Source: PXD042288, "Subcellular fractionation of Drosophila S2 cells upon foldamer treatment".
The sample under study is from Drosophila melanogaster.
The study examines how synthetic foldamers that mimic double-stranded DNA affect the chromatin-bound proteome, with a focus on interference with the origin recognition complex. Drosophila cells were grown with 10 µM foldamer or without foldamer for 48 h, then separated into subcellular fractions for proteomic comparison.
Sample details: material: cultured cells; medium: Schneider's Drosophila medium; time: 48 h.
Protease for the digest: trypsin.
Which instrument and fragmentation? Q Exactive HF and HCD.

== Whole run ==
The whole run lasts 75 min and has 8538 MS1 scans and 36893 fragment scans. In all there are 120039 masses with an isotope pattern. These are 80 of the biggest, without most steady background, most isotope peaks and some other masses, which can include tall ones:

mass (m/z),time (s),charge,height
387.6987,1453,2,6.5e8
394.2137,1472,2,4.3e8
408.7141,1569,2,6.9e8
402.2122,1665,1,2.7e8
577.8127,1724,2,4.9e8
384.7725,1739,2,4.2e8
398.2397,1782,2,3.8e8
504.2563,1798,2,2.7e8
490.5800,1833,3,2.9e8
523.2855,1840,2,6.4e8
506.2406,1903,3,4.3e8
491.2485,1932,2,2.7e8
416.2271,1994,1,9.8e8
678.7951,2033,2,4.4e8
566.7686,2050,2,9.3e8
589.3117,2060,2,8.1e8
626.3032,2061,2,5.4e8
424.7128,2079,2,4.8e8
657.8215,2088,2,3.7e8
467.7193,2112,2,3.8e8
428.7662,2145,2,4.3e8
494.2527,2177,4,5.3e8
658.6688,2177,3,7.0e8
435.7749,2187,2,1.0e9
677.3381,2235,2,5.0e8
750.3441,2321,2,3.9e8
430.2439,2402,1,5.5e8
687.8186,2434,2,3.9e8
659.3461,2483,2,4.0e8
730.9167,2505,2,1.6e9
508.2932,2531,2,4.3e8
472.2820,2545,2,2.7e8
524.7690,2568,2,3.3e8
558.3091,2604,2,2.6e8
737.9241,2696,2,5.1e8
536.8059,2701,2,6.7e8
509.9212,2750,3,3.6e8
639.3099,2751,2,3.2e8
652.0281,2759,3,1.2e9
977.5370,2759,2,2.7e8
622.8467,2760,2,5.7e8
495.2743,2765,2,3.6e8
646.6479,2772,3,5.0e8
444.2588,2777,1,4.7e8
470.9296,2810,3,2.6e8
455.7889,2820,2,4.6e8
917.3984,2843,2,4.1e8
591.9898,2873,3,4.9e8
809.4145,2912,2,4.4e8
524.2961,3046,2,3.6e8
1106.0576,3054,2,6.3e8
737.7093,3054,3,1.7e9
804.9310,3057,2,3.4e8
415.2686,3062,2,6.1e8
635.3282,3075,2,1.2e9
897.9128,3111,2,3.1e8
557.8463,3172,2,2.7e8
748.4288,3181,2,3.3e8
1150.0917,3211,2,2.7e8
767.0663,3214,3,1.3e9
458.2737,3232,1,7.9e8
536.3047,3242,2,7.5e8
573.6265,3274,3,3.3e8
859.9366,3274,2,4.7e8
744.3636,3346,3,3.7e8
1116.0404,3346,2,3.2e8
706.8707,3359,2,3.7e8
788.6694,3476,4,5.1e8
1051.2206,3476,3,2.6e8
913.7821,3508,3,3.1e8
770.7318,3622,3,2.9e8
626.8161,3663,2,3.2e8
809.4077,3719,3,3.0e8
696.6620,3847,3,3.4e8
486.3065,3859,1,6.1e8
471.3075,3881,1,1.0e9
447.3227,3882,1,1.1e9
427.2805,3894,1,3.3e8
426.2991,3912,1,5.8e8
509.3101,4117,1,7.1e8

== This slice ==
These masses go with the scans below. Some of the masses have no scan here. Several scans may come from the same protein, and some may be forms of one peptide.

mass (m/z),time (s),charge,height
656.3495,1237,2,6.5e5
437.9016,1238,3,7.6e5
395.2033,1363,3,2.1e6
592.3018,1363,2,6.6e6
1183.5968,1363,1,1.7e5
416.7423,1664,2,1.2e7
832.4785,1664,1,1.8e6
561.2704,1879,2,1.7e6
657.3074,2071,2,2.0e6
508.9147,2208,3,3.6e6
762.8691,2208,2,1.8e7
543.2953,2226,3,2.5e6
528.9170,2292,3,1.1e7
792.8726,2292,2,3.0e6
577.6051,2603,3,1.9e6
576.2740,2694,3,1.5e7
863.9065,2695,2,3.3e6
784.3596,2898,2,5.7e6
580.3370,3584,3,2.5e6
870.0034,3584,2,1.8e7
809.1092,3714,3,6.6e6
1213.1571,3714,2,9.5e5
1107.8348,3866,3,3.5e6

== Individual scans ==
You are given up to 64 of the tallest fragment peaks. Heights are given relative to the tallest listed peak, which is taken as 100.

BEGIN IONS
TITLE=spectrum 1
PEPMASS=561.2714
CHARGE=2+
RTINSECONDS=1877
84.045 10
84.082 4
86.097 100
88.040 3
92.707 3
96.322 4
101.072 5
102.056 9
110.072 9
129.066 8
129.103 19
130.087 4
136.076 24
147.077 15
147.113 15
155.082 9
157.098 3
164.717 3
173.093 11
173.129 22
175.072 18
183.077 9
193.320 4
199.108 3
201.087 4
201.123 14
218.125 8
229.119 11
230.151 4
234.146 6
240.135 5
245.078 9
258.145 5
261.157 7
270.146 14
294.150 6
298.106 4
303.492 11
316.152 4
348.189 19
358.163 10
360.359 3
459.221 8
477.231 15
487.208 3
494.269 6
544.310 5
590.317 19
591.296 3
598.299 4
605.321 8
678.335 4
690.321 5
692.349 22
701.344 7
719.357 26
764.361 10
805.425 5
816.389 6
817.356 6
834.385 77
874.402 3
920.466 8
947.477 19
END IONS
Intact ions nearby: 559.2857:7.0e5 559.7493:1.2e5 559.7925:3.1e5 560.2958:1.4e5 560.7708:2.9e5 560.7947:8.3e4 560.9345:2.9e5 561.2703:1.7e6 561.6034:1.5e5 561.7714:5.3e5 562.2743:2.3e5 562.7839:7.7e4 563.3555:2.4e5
Plausible peptides:
  SSIDEIESNK, very high
Marked peaks: 86.10 = L/I immonium; 834.39 = y7; 719.36 = y6; 173.13 = internal SI-CO; 590.32 = y5; 947.48 = y8; 129.10 = y1-H2O; 348.19 = y3; 175.07 = b2; 147.08 = a2; 477.23 = y4; 147.11 = y1; 270.15 = b3-H2O; 201.12 = internal SI; 229.12 = internal ID; 84.05 = E-H2O immonium; 358.16 = internal IDE; 245.08 = internal DE; 102.06 = E immonium; 459.22 = y4-H2O; 261.16 = y2; 701.34 = y6-H2O; 817.36 = y7-NH3; 84.08 = K-NH3 immonium; 130.09 = y1-NH3; 316.15 = internal SID; 88.04 = D immonium; 487.21 = internal DEIE

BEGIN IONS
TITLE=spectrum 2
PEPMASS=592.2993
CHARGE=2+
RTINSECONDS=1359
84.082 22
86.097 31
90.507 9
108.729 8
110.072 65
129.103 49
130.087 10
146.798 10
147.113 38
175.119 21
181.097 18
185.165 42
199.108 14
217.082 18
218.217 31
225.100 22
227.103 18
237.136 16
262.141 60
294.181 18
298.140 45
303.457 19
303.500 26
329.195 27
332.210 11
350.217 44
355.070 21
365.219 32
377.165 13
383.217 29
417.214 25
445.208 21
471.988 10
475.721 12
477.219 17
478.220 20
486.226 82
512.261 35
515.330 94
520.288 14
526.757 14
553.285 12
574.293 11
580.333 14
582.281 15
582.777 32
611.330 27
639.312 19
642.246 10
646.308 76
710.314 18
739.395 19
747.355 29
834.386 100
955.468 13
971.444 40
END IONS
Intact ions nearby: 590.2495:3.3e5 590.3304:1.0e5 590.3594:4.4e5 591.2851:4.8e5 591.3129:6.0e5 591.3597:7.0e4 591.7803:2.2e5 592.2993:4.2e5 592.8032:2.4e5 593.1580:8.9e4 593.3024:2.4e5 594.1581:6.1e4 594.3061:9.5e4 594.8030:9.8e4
Plausible peptides:
  IVHSTPATDDK, very high
Marked peaks: 834.39 = y8; 486.23 = y9^2; 646.31 = y6; 110.07 = H immonium; 262.14 = y2; 129.10 = y1-H2O; 350.22 = b3; 185.17 = a2; 971.44 = y9; 147.11 = y1; 86.10 = L/I immonium; 747.36 = y7; 84.08 = K-NH3 immonium; 225.10 = internal HS; 478.22 = y4; 217.08 = internal TD; 181.10 = internal TP-H2O; 477.22 = y9-H2O^2; 237.14 = internal VH; 199.11 = internal TP; 520.29 = b5-H2O; 526.76 = y10-H2O^2; 377.17 = y3; 332.21 = b3-H2O; 130.09 = y1-NH3

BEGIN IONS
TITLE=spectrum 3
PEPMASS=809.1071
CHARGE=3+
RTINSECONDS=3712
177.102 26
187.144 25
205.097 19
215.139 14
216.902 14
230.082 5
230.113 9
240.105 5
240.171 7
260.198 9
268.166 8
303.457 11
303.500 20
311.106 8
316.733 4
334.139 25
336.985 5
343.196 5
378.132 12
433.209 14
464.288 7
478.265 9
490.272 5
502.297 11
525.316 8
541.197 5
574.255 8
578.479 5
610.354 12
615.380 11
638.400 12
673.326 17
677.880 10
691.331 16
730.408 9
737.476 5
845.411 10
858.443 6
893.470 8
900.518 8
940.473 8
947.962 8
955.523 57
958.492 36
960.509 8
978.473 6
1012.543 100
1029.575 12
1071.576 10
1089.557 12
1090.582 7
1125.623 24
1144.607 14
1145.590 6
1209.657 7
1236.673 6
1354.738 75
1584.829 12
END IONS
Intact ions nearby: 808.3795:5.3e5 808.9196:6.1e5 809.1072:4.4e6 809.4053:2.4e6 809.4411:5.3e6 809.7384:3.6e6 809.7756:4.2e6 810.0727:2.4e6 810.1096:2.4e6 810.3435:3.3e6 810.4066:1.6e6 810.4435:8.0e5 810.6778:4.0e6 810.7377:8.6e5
Plausible peptides:
  TITEM(ox)VPGILTQLGPQDINQLK, very high
Marked peaks: 1012.54 = y9; 1354.74 = y12; 955.52 = y8; 958.49 = b9; 187.14 = a2; 1125.62 = y10; 673.33 = b6-H2O; 691.33 = b6; 215.14 = b2; 610.35 = internal PGILTQ; 378.13 = internal TEM(ox); 615.38 = y5; 502.30 = y4; 1071.58 = b10; 845.41 = b8; 677.88 = y12^2; 260.20 = y2; 730.41 = y6; 478.27 = y8^2; 230.11 = internal TQ; 574.26 = b5-H2O; 940.47 = b9-H2O; 268.17 = internal PGI; 1236.67 = y11-NH3; 343.20 = internal LTQ
Another precursor seems to contribute: GFEVVYM(ox)TEPIDEYVIQHLK/3 at m/z 809.40, with 205.10 = b2; 334.14 = b3; 433.21 = b4; 525.32 = y4; 638.40 = y5; 1029.58 = y8; 1144.61 = y9; 1584.83 = y13

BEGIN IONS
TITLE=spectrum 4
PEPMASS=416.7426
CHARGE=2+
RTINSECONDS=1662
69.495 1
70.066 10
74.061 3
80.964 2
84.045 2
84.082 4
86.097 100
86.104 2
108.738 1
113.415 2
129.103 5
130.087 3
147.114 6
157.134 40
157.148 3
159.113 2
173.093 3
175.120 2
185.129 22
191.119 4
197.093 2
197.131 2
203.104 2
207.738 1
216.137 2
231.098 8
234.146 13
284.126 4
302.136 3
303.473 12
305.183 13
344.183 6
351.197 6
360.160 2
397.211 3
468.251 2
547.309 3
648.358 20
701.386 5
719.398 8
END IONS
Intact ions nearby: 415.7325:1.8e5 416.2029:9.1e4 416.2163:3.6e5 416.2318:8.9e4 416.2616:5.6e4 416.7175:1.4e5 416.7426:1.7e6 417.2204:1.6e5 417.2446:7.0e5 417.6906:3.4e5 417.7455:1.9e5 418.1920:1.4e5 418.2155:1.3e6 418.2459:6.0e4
Plausible peptides:
  LATEIASK, very high
Marked peaks: 86.10 = L/I immonium; 157.13 = a2; 185.13 = b2; 648.36 = y6; 305.18 = y3; 234.15 = y2; 231.10 = internal TE; 719.40 = y7; 147.11 = y1; 351.20 = y7-H2O^2; 344.18 = internal TEI; 129.10 = y1-H2O; 701.39 = y7-H2O; 84.08 = K-NH3 immonium; 284.13 = internal ATE-H2O; 130.09 = y1-NH3; 547.31 = y5; 74.06 = T immonium; 397.21 = b4-H2O; 302.14 = internal ATE; 173.09 = internal AT; 216.14 = y2-H2O; 84.05 = E-H2O immonium; 203.10 = internal TE-CO

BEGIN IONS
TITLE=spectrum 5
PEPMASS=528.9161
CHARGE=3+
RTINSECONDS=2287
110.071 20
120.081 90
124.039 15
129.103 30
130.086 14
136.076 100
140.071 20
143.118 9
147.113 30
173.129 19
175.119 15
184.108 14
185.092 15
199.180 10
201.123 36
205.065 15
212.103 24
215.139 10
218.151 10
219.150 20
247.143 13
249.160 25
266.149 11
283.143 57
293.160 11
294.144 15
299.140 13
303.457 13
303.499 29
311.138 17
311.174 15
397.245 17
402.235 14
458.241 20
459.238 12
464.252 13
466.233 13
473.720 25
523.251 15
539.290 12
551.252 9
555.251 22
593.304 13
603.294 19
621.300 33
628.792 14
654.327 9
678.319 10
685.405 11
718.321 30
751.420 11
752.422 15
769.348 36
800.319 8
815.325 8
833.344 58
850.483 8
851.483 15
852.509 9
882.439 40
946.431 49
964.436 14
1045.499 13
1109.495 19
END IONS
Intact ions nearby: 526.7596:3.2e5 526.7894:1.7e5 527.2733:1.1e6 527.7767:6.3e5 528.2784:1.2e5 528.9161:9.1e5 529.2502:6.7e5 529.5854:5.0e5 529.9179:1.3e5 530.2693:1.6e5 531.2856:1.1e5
Plausible peptides:
  QTVFYLDDHM(ox)TAK, very high
Marked peaks: 136.08 = Y immonium; 120.08 = F immonium; 833.34 = y7; 283.14 = internal FY-CO; 946.43 = y8; 882.44 = y8-CH4SO; 201.12 = y2-NH3; 769.35 = y7-CH4SO; 621.30 = b5-H2O; 718.32 = y6; 129.10 = y1-H2O; 147.11 = y1; 473.72 = y8^2; 212.10 = b2-H2O; 555.25 = y9^2; 110.07 = H immonium; 219.15 = internal VF-CO; 458.24 = b4-H2O; 603.29 = y5; 1109.50 = y9; 311.14 = internal FY; 311.17 = b3-H2O; 523.25 = y9-CH4SO^2; 402.24 = y4-CH4SO; 964.44 = b8-H2O; 628.79 = y10^2; 130.09 = y1-NH3; 247.14 = internal VF; 1045.50 = y9-CH4SO; 466.23 = y4; 218.15 = y2; 678.32 = y11^2; 551.25 = b9-H2O^2

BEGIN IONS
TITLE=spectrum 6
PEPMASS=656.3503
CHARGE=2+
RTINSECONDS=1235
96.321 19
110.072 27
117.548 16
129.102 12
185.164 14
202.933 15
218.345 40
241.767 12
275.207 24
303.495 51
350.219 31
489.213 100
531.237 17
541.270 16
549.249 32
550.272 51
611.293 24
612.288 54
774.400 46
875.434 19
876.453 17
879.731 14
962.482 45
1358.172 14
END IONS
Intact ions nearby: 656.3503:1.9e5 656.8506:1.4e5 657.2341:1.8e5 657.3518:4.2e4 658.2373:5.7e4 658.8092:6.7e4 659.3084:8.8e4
Compared with scan 2, this peptide measures about 128.10 Da heavier. The peaks in common include scan 2's b3. Shifted by that mass, divided by the ion's charge: scan 2's y6 to 774.40 (y7 here), y8 to 962.48 (y9 here), y9^2 to 550.27 (y10^2 here).
Plausible peptides:
  IVHSTPATDDKK, high
Marked peaks: 550.27 = y10^2; 774.40 = y7; 962.48 = y9; 350.22 = b3; 110.07 = H immonium; 275.21 = y2; 875.43 = y8; 541.27 = y10-H2O^2; 185.16 = a2; 129.10 = y1-H2O

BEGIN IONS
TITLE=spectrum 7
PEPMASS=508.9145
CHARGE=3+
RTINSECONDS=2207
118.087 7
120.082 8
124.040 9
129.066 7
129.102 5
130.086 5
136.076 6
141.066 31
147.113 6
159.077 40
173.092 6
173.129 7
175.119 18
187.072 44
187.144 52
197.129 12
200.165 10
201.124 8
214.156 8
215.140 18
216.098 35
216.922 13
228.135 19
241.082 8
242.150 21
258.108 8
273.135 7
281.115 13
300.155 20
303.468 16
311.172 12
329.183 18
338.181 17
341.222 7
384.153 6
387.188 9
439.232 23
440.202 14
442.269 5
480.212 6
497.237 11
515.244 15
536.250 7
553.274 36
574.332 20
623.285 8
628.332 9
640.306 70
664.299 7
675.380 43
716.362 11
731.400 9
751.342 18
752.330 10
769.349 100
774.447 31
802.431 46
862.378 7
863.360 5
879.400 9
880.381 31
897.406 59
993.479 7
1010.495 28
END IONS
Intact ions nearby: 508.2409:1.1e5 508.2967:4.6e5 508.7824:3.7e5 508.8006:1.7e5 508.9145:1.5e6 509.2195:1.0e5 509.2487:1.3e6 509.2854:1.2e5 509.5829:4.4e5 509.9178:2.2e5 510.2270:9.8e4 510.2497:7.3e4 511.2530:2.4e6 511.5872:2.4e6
Plausible peptides:
  GELSQIQESNTYR, very high
Marked peaks: 769.35 = y6; 640.31 = y5; 897.41 = y7; 187.07 = b2; 159.08 = a2; 553.27 = y4; 216.10 = internal SQ; 880.38 = y7-NH3; 1010.50 = y8; 439.23 = y3; 242.15 = internal QI; 300.16 = b3; 329.18 = internal LSQ; 751.34 = y6-H2O; 175.12 = y1; 338.18 = y2; 515.24 = b5; 440.20 = y7-H2O^2; 311.17 = internal LSQ-H2O; 497.24 = b5-H2O; 752.33 = y6-NH3; 879.40 = y7-H2O; 387.19 = b4; 628.33 = b6; 201.12 = internal LS; 623.29 = y5-NH3; 214.16 = internal QI-CO; 258.11 = internal QE; 173.13 = internal LS-CO; 536.25 = y4-NH3; 136.08 = Y immonium; 442.27 = internal LSQI

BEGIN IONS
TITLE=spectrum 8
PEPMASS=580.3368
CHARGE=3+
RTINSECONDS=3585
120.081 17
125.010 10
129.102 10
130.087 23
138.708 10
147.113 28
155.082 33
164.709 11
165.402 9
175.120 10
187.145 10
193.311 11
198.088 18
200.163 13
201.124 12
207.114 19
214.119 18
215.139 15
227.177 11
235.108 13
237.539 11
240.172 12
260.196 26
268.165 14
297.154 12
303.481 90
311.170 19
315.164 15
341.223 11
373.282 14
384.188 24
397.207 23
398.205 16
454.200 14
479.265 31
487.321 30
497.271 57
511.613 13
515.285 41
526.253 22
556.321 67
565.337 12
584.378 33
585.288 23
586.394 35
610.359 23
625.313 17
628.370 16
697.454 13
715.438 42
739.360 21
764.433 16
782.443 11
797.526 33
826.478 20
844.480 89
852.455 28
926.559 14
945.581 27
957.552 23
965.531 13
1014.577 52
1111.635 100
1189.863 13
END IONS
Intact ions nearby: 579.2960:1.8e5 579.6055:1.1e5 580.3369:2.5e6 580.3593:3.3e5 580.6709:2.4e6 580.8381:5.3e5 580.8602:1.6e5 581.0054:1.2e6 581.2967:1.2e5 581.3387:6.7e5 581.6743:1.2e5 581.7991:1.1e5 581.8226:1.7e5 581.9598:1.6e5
Plausible peptides:
  LSVNTIPGIEEVNIIK, very high
Marked peaks: 1111.64 = y10; 844.48 = y7; 556.32 = y10^2; 497.27 = b5-H2O; 1014.58 = y9; 715.44 = y6; 515.29 = b5; 586.39 = y5; 155.08 = internal PG; 487.32 = y4; 147.11 = y1; 260.20 = y2; 610.36 = b6-H2O; 397.21 = b4-NH3; 130.09 = y1-NH3; 526.25 = internal PGIEE; 826.48 = y7-H2O; 214.12 = internal VN; 764.43 = b8-H2O; 628.37 = b6; 215.14 = internal TI; 268.17 = internal IPG; 373.28 = y3; 201.12 = b2; 782.44 = b8; 227.18 = internal II; 129.10 = y1-H2O; 187.15 = y3^2

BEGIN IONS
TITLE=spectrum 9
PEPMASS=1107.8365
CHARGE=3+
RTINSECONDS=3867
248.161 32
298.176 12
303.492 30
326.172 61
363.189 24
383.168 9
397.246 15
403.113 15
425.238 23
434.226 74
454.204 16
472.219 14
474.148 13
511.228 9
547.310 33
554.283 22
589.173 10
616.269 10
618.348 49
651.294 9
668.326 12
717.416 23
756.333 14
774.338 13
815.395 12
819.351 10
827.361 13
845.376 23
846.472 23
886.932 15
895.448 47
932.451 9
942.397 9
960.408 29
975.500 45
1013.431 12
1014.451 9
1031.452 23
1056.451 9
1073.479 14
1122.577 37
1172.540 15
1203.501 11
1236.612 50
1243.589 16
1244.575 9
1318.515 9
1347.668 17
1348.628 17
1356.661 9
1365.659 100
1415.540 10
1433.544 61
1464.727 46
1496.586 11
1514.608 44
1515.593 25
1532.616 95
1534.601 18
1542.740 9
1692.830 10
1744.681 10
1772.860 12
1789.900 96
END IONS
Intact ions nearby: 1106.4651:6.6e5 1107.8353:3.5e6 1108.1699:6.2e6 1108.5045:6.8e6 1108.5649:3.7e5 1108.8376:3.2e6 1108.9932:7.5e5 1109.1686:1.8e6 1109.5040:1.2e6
Plausible peptides:
  SGAGGAAGSSAADAGDDDVPDLVENFEEVAIADTK, very high
Marked peaks: 1365.66 = y12; 1789.90 = y16; 1532.62 = b19; 434.23 = y4; 1433.54 = b18; 326.17 = internal PDL; 1236.61 = y11; 618.35 = y6; 895.45 = y16^2; 1464.73 = y13; 975.50 = y9; 1514.61 = b19-H2O; 1122.58 = y10; 547.31 = y5; 248.16 = y2; 960.41 = b13; 363.19 = y3; 845.38 = b12; 425.24 = internal VPDL; 717.42 = y7; 1031.45 = b14; 846.47 = y8; 554.28 = internal PDLVE; 1348.63 = y12-NH3; 454.20 = b7-H2O; 1172.54 = y22-H2O^2; 403.11 = internal GDDD; 886.93 = y16-NH3^2; 756.33 = b11-H2O; 472.22 = b7; 774.34 = b11; 827.36 = b12-H2O; 1013.43 = b14-H2O; 1772.86 = y16-NH3; 668.33 = internal PDLVEN; 1203.50 = b16; 1692.83 = y15; 616.27 = b9; 1744.68 = b21; 1415.54 = b18-H2O; 942.40 = b13-H2O; 1318.52 = b17; 511.23 = b8-H2O; 383.17 = b6-H2O

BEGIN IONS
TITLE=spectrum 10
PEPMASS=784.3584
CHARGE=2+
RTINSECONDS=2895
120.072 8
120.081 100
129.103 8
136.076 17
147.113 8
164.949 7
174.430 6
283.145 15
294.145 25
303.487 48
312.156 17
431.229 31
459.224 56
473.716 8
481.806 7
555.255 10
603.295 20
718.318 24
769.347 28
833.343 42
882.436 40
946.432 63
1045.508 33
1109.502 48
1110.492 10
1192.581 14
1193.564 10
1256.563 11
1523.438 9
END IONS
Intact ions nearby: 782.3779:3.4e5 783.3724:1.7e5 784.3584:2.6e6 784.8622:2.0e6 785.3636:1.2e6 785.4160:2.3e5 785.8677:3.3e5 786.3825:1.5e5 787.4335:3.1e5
Relative to scan 5, the neutral mass is about 17.02 Da lighter. Recurring here: that scan's y1, y5, y6, y7, y8, y8^2, y9 and y9^2.
Plausible peptides:
  (pyro)-QTVFYLDDHM(ox)TAK, very high
Marked peaks: 120.08 = F immonium; 946.43 = y8; 459.22 = b4; 1109.50 = y9; 833.34 = y7; 882.44 = y8-CH4SO; 431.23 = a4; 769.35 = y7-CH4SO; 294.15 = b3-H2O; 718.32 = y6; 603.30 = y5; 312.16 = b3; 136.08 = Y immonium; 1256.56 = y10; 555.26 = y9^2; 473.72 = y8^2; 147.11 = y1; 129.10 = y1-H2O

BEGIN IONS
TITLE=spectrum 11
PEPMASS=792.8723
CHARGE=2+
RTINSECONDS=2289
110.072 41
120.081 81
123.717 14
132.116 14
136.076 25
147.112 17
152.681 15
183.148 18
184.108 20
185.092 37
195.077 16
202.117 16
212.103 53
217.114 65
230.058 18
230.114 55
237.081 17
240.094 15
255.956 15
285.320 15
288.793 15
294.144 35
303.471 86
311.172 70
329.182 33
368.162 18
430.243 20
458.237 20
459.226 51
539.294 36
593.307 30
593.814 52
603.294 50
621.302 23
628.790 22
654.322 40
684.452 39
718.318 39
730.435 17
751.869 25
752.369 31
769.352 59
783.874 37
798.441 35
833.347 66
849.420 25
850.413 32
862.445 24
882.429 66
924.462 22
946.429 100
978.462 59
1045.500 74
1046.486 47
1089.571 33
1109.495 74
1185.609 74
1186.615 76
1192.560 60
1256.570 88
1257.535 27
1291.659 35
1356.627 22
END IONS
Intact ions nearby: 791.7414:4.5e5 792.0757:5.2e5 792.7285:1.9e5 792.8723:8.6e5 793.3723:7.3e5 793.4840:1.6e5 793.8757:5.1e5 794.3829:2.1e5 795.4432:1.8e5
The same neutral mass as scan 5, in a different charge state and at about the same time. Shared peaks include that scan's y1, y5, y6, y7, y8, y9 and y10^2.
Plausible peptides:
  QTVFYLDDHM(ox)TAK, very high
Marked peaks: 946.43 = y8; 1256.57 = y10; 120.08 = F immonium; 1045.50 = y9-CH4SO; 1109.50 = y9; 311.17 = b3-H2O; 833.35 = y7; 882.43 = y8-CH4SO; 1192.56 = y10-CH4SO; 769.35 = y7-CH4SO; 230.11 = b2; 212.10 = b2-H2O; 459.23 = b4-NH3; 603.29 = y5; 110.07 = H immonium; 654.32 = y6-CH4SO; 718.32 = y6; 783.87 = precursor-H2O^2; 539.29 = y5-CH4SO; 329.18 = b3; 849.42 = b7-H2O; 136.08 = Y immonium; 621.30 = b5-H2O; 628.79 = y10^2; 458.24 = b4-H2O; 147.11 = y1; 202.12 = a2

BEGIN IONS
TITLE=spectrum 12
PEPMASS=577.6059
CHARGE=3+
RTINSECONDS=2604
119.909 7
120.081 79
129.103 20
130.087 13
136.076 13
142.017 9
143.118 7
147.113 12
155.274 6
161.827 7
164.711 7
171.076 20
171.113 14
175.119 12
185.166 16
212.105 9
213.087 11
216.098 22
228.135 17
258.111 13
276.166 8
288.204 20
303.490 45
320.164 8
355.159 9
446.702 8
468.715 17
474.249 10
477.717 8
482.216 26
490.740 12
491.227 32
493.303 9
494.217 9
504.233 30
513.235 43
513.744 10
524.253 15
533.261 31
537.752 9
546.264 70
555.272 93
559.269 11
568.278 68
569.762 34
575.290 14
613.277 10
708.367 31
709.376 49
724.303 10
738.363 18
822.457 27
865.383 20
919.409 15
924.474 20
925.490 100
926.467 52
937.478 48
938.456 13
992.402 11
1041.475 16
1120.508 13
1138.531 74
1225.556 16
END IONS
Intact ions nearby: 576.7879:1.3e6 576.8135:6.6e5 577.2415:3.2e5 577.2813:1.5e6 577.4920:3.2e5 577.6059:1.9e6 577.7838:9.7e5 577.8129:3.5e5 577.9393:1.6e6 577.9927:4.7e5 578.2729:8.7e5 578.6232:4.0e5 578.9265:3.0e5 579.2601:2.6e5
Plausible peptides:
  LGFSTSPDSTYTHW(kyn)K, high
Marked peaks: 120.08 = F immonium; 1138.53 = y9; 569.76 = y9^2; 129.10 = y1-H2O; 738.36 = y5; 1225.56 = y10; 1041.48 = y8; 171.11 = b2; 575.29 = y4; 130.09 = y1-NH3; 136.08 = Y immonium; 1120.51 = y9-H2O; 147.11 = y1; 613.28 = y10^2; 474.25 = y3; 320.16 = y2-NH3; 143.12 = a2

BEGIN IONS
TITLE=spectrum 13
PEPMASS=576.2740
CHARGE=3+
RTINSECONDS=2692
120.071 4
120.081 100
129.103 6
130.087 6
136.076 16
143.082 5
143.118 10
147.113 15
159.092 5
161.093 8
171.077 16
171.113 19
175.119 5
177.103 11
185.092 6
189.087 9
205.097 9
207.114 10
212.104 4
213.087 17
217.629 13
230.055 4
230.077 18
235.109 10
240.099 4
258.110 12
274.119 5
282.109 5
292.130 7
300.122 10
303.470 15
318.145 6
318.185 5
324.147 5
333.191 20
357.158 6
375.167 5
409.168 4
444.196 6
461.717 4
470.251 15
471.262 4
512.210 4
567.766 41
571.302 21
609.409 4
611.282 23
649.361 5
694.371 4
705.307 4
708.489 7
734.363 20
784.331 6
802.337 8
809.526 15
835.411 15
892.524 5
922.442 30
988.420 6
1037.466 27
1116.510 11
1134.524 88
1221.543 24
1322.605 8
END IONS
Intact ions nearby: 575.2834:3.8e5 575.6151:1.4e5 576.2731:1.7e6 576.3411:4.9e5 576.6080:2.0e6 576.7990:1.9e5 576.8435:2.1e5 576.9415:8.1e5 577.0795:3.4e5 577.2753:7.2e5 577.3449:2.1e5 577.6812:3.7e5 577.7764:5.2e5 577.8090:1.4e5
Compared with scan 12, this peptide measures about 4.00 Da lighter. The peaks in common include scan 12's b2 and y1. Shifted by that mass: scan 12's y3 to 470.25, y4 to 571.30, y5 to 734.36, y8 to 1037.47, y9 to 1134.52.
Plausible peptides:
  LGFSTSPDSTYTHWK, very high
Marked peaks: 120.08 = F immonium; 1134.52 = y9; 567.77 = y9^2; 922.44 = y7; 1037.47 = y8; 1221.54 = y10; 611.28 = y10^2; 571.30 = y4; 333.19 = y2; 734.36 = y5; 171.11 = b2; 213.09 = internal PD; 171.08 = internal ST-H2O; 136.08 = Y immonium; 147.11 = y1; 470.25 = y3; 835.41 = y6; 1116.51 = y9-H2O; 177.10 = internal GF-CO; 300.12 = internal SPD; 143.12 = a2; 235.11 = internal FS; 207.11 = internal FS-CO; 189.09 = internal ST; 205.10 = internal GF; 161.09 = internal ST-CO; 1322.61 = y11; 292.13 = internal GFS; 129.10 = y1-H2O; 185.09 = internal SP; 130.09 = y1-NH3; 324.15 = internal HW; 274.12 = internal GFS-H2O; 159.09 = W immonium; 282.11 = internal SPD-H2O; 318.19 = b3

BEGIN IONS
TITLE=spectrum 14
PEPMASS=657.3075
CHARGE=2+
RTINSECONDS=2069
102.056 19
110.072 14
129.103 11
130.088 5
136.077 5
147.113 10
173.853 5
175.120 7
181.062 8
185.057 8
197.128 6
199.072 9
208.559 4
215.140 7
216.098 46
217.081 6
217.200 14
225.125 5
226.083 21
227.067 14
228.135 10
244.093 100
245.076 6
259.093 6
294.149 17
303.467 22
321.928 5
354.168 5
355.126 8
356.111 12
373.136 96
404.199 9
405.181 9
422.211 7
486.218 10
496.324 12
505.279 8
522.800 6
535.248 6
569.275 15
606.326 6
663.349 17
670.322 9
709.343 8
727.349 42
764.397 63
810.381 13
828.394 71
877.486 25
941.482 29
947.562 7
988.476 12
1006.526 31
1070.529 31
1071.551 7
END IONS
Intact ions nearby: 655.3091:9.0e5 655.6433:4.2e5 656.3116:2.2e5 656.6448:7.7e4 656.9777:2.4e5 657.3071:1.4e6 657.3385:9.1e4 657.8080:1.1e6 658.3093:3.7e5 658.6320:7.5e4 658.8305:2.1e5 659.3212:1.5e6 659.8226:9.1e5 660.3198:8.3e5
Plausible peptides:
  NEEITGTFQM(ox)K, very high
Marked peaks: 244.09 = b2; 373.14 = b3; 828.39 = y7; 764.40 = y7-CH4SO; 216.10 = a2; 727.35 = y6; 1006.53 = y9-CH4SO; 1070.53 = y9; 941.48 = y8; 226.08 = b2-H2O; 102.06 = E immonium; 294.15 = y2; 663.35 = y6-CH4SO; 569.28 = y4; 227.07 = b2-NH3; 810.38 = y7-H2O; 356.11 = b3-NH3; 129.10 = y1-H2O; 147.11 = y1; 486.22 = b4; 670.32 = y5; 404.20 = y3-H2O; 405.18 = y3-NH3; 505.28 = y4-CH4SO; 709.34 = y6-H2O; 355.13 = b3-H2O; 422.21 = y3; 215.14 = internal IT; 197.13 = internal IT-H2O; 259.09 = internal EE; 606.33 = y5-CH4SO; 130.09 = y1-NH3

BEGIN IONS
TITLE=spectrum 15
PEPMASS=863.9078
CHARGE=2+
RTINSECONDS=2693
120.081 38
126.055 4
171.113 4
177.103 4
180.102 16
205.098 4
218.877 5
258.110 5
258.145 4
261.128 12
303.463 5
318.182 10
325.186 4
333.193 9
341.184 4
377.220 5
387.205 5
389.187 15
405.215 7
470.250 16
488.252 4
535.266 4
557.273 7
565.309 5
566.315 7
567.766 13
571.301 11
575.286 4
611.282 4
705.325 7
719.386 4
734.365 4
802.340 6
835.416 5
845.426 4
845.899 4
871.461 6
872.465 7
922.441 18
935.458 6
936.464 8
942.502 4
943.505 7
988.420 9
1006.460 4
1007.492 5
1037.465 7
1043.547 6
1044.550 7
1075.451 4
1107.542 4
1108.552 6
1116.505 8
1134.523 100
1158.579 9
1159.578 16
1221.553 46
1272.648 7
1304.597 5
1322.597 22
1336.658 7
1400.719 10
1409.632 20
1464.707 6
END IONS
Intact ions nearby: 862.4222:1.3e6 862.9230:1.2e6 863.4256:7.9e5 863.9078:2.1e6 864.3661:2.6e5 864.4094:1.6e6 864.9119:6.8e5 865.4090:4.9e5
The same neutral mass as scan 13, in a different charge state and at about the same time. The peaks in common include that scan's y6, y7, y8, y9, y9^2, y10, y10^2 and y11.
Plausible peptides:
  LGFSTSPDSTYTHWK, very high
Marked peaks: 1134.52 = y9; 1221.55 = y10; 120.08 = F immonium; 1322.60 = y11; 1409.63 = y12; 922.44 = y7; 470.25 = y3; 567.77 = y9^2; 571.30 = y4; 318.18 = b3; 333.19 = y2; 1116.51 = y9-H2O; 705.33 = y12^2; 1037.47 = y8; 405.22 = b4; 387.21 = b4-H2O; 377.22 = a4; 1304.60 = y11-H2O; 835.42 = y6; 171.11 = b2; 611.28 = y10^2; 205.10 = internal GF; 734.37 = y5; 575.29 = b6-H2O; 177.10 = internal GF-CO; 488.25 = b5-H2O
Another precursor seems to contribute: IM(ox)QLDTASEALNVM(ox)R/2 at m/z 862.42, with 261.13 = b2; 389.19 = b3; 535.27 = y4; 719.39 = y6; 935.46 = y8; 1107.54 = y10

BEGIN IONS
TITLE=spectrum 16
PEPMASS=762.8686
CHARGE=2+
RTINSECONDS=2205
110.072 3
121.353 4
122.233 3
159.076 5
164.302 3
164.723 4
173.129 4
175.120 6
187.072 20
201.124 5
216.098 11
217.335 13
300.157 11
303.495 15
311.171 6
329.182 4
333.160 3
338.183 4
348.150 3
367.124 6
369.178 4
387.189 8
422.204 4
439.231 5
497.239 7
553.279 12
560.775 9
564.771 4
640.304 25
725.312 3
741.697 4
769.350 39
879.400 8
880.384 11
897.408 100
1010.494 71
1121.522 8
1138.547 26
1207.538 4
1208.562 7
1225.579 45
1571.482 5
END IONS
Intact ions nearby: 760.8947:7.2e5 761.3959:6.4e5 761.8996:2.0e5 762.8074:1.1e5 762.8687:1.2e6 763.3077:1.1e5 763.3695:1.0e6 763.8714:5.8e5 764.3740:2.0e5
Same neutral mass as scan 7, in a different charge state and at about the same time. The peaks in common include scan 7's y1, y2, y3, y4, y5, y6, y7 and y8.
Plausible peptides:
  GELSQIQESNTYR, very high
Marked peaks: 897.41 = y7; 1010.49 = y8; 1225.58 = y10; 769.35 = y6; 1138.55 = y9; 640.30 = y5; 187.07 = b2; 553.28 = y4; 300.16 = b3; 880.38 = y7-NH3; 216.10 = internal SQ; 560.78 = y9-H2O^2; 387.19 = b4; 879.40 = y7-H2O; 1121.52 = y9-NH3; 497.24 = b5-H2O; 1208.56 = y10-NH3; 311.17 = internal LSQ-H2O; 175.12 = y1; 201.12 = internal LS; 159.08 = a2; 439.23 = y3; 173.13 = internal LS-CO; 329.18 = internal LSQ; 369.18 = b4-H2O; 338.18 = y2; 422.20 = y3-NH3

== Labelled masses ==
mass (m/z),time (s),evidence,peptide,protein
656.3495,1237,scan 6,IVHSTPATDDKK,bic
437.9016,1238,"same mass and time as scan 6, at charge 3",IVHSTPATDDKK,bic
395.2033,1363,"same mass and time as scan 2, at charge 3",IVHSTPATDDK,bic
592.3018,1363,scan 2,IVHSTPATDDK,bic
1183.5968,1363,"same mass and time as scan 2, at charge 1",IVHSTPATDDK,bic
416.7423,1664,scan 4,LATEIASK,bic
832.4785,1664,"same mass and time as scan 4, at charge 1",LATEIASK,bic
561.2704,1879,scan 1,SSIDEIESNK,"Enoyl-CoA delta isomerase 1, mitochondrial (Q9VL68)"
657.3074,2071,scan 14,NEEITGTFQM(ox)K,Art1
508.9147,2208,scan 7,GELSQIQESNTYR,Art1
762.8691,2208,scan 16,GELSQIQESNTYR,Art1
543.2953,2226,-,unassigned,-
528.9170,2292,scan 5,QTVFYLDDHM(ox)TAK,Art1
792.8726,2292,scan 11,QTVFYLDDHM(ox)TAK,Art1
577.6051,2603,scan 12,LGFSTSPDSTYTHW(kyn)K,Art1
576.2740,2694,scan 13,LGFSTSPDSTYTHWK,Art1
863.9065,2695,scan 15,LGFSTSPDSTYTHWK,Art1
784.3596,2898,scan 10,(pyro)-QTVFYLDDHM(ox)TAK,Art1
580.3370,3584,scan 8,LSVNTIPGIEEVNIIK,bic
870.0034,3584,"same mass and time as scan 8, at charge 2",LSVNTIPGIEEVNIIK,bic
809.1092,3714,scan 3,TITEM(ox)VPGILTQLGPQDINQLK,bic
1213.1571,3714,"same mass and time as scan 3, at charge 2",TITEM(ox)VPGILTQLGPQDINQLK,bic
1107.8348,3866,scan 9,SGAGGAAGSSAADAGDDDVPDLVENFEEVAIADTK,bic

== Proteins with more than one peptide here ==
- Scans 2, 3, 4, 6, 8 and 9: 6 peptides of Transcription factor BTF3 (bic, Q7KM15). These scans cover residues 27-38, 46-61, 93-114 and 116-158 of its 169 residues.
- Scans 5, 7, 10, 11, 12, 13, 14, 15 and 16: 4 peptides of type I protein arginine methyltransferase (Art1, Q9VGW7). These scans cover residues 304-331, 333-343 and 362-374 of its 376 residues.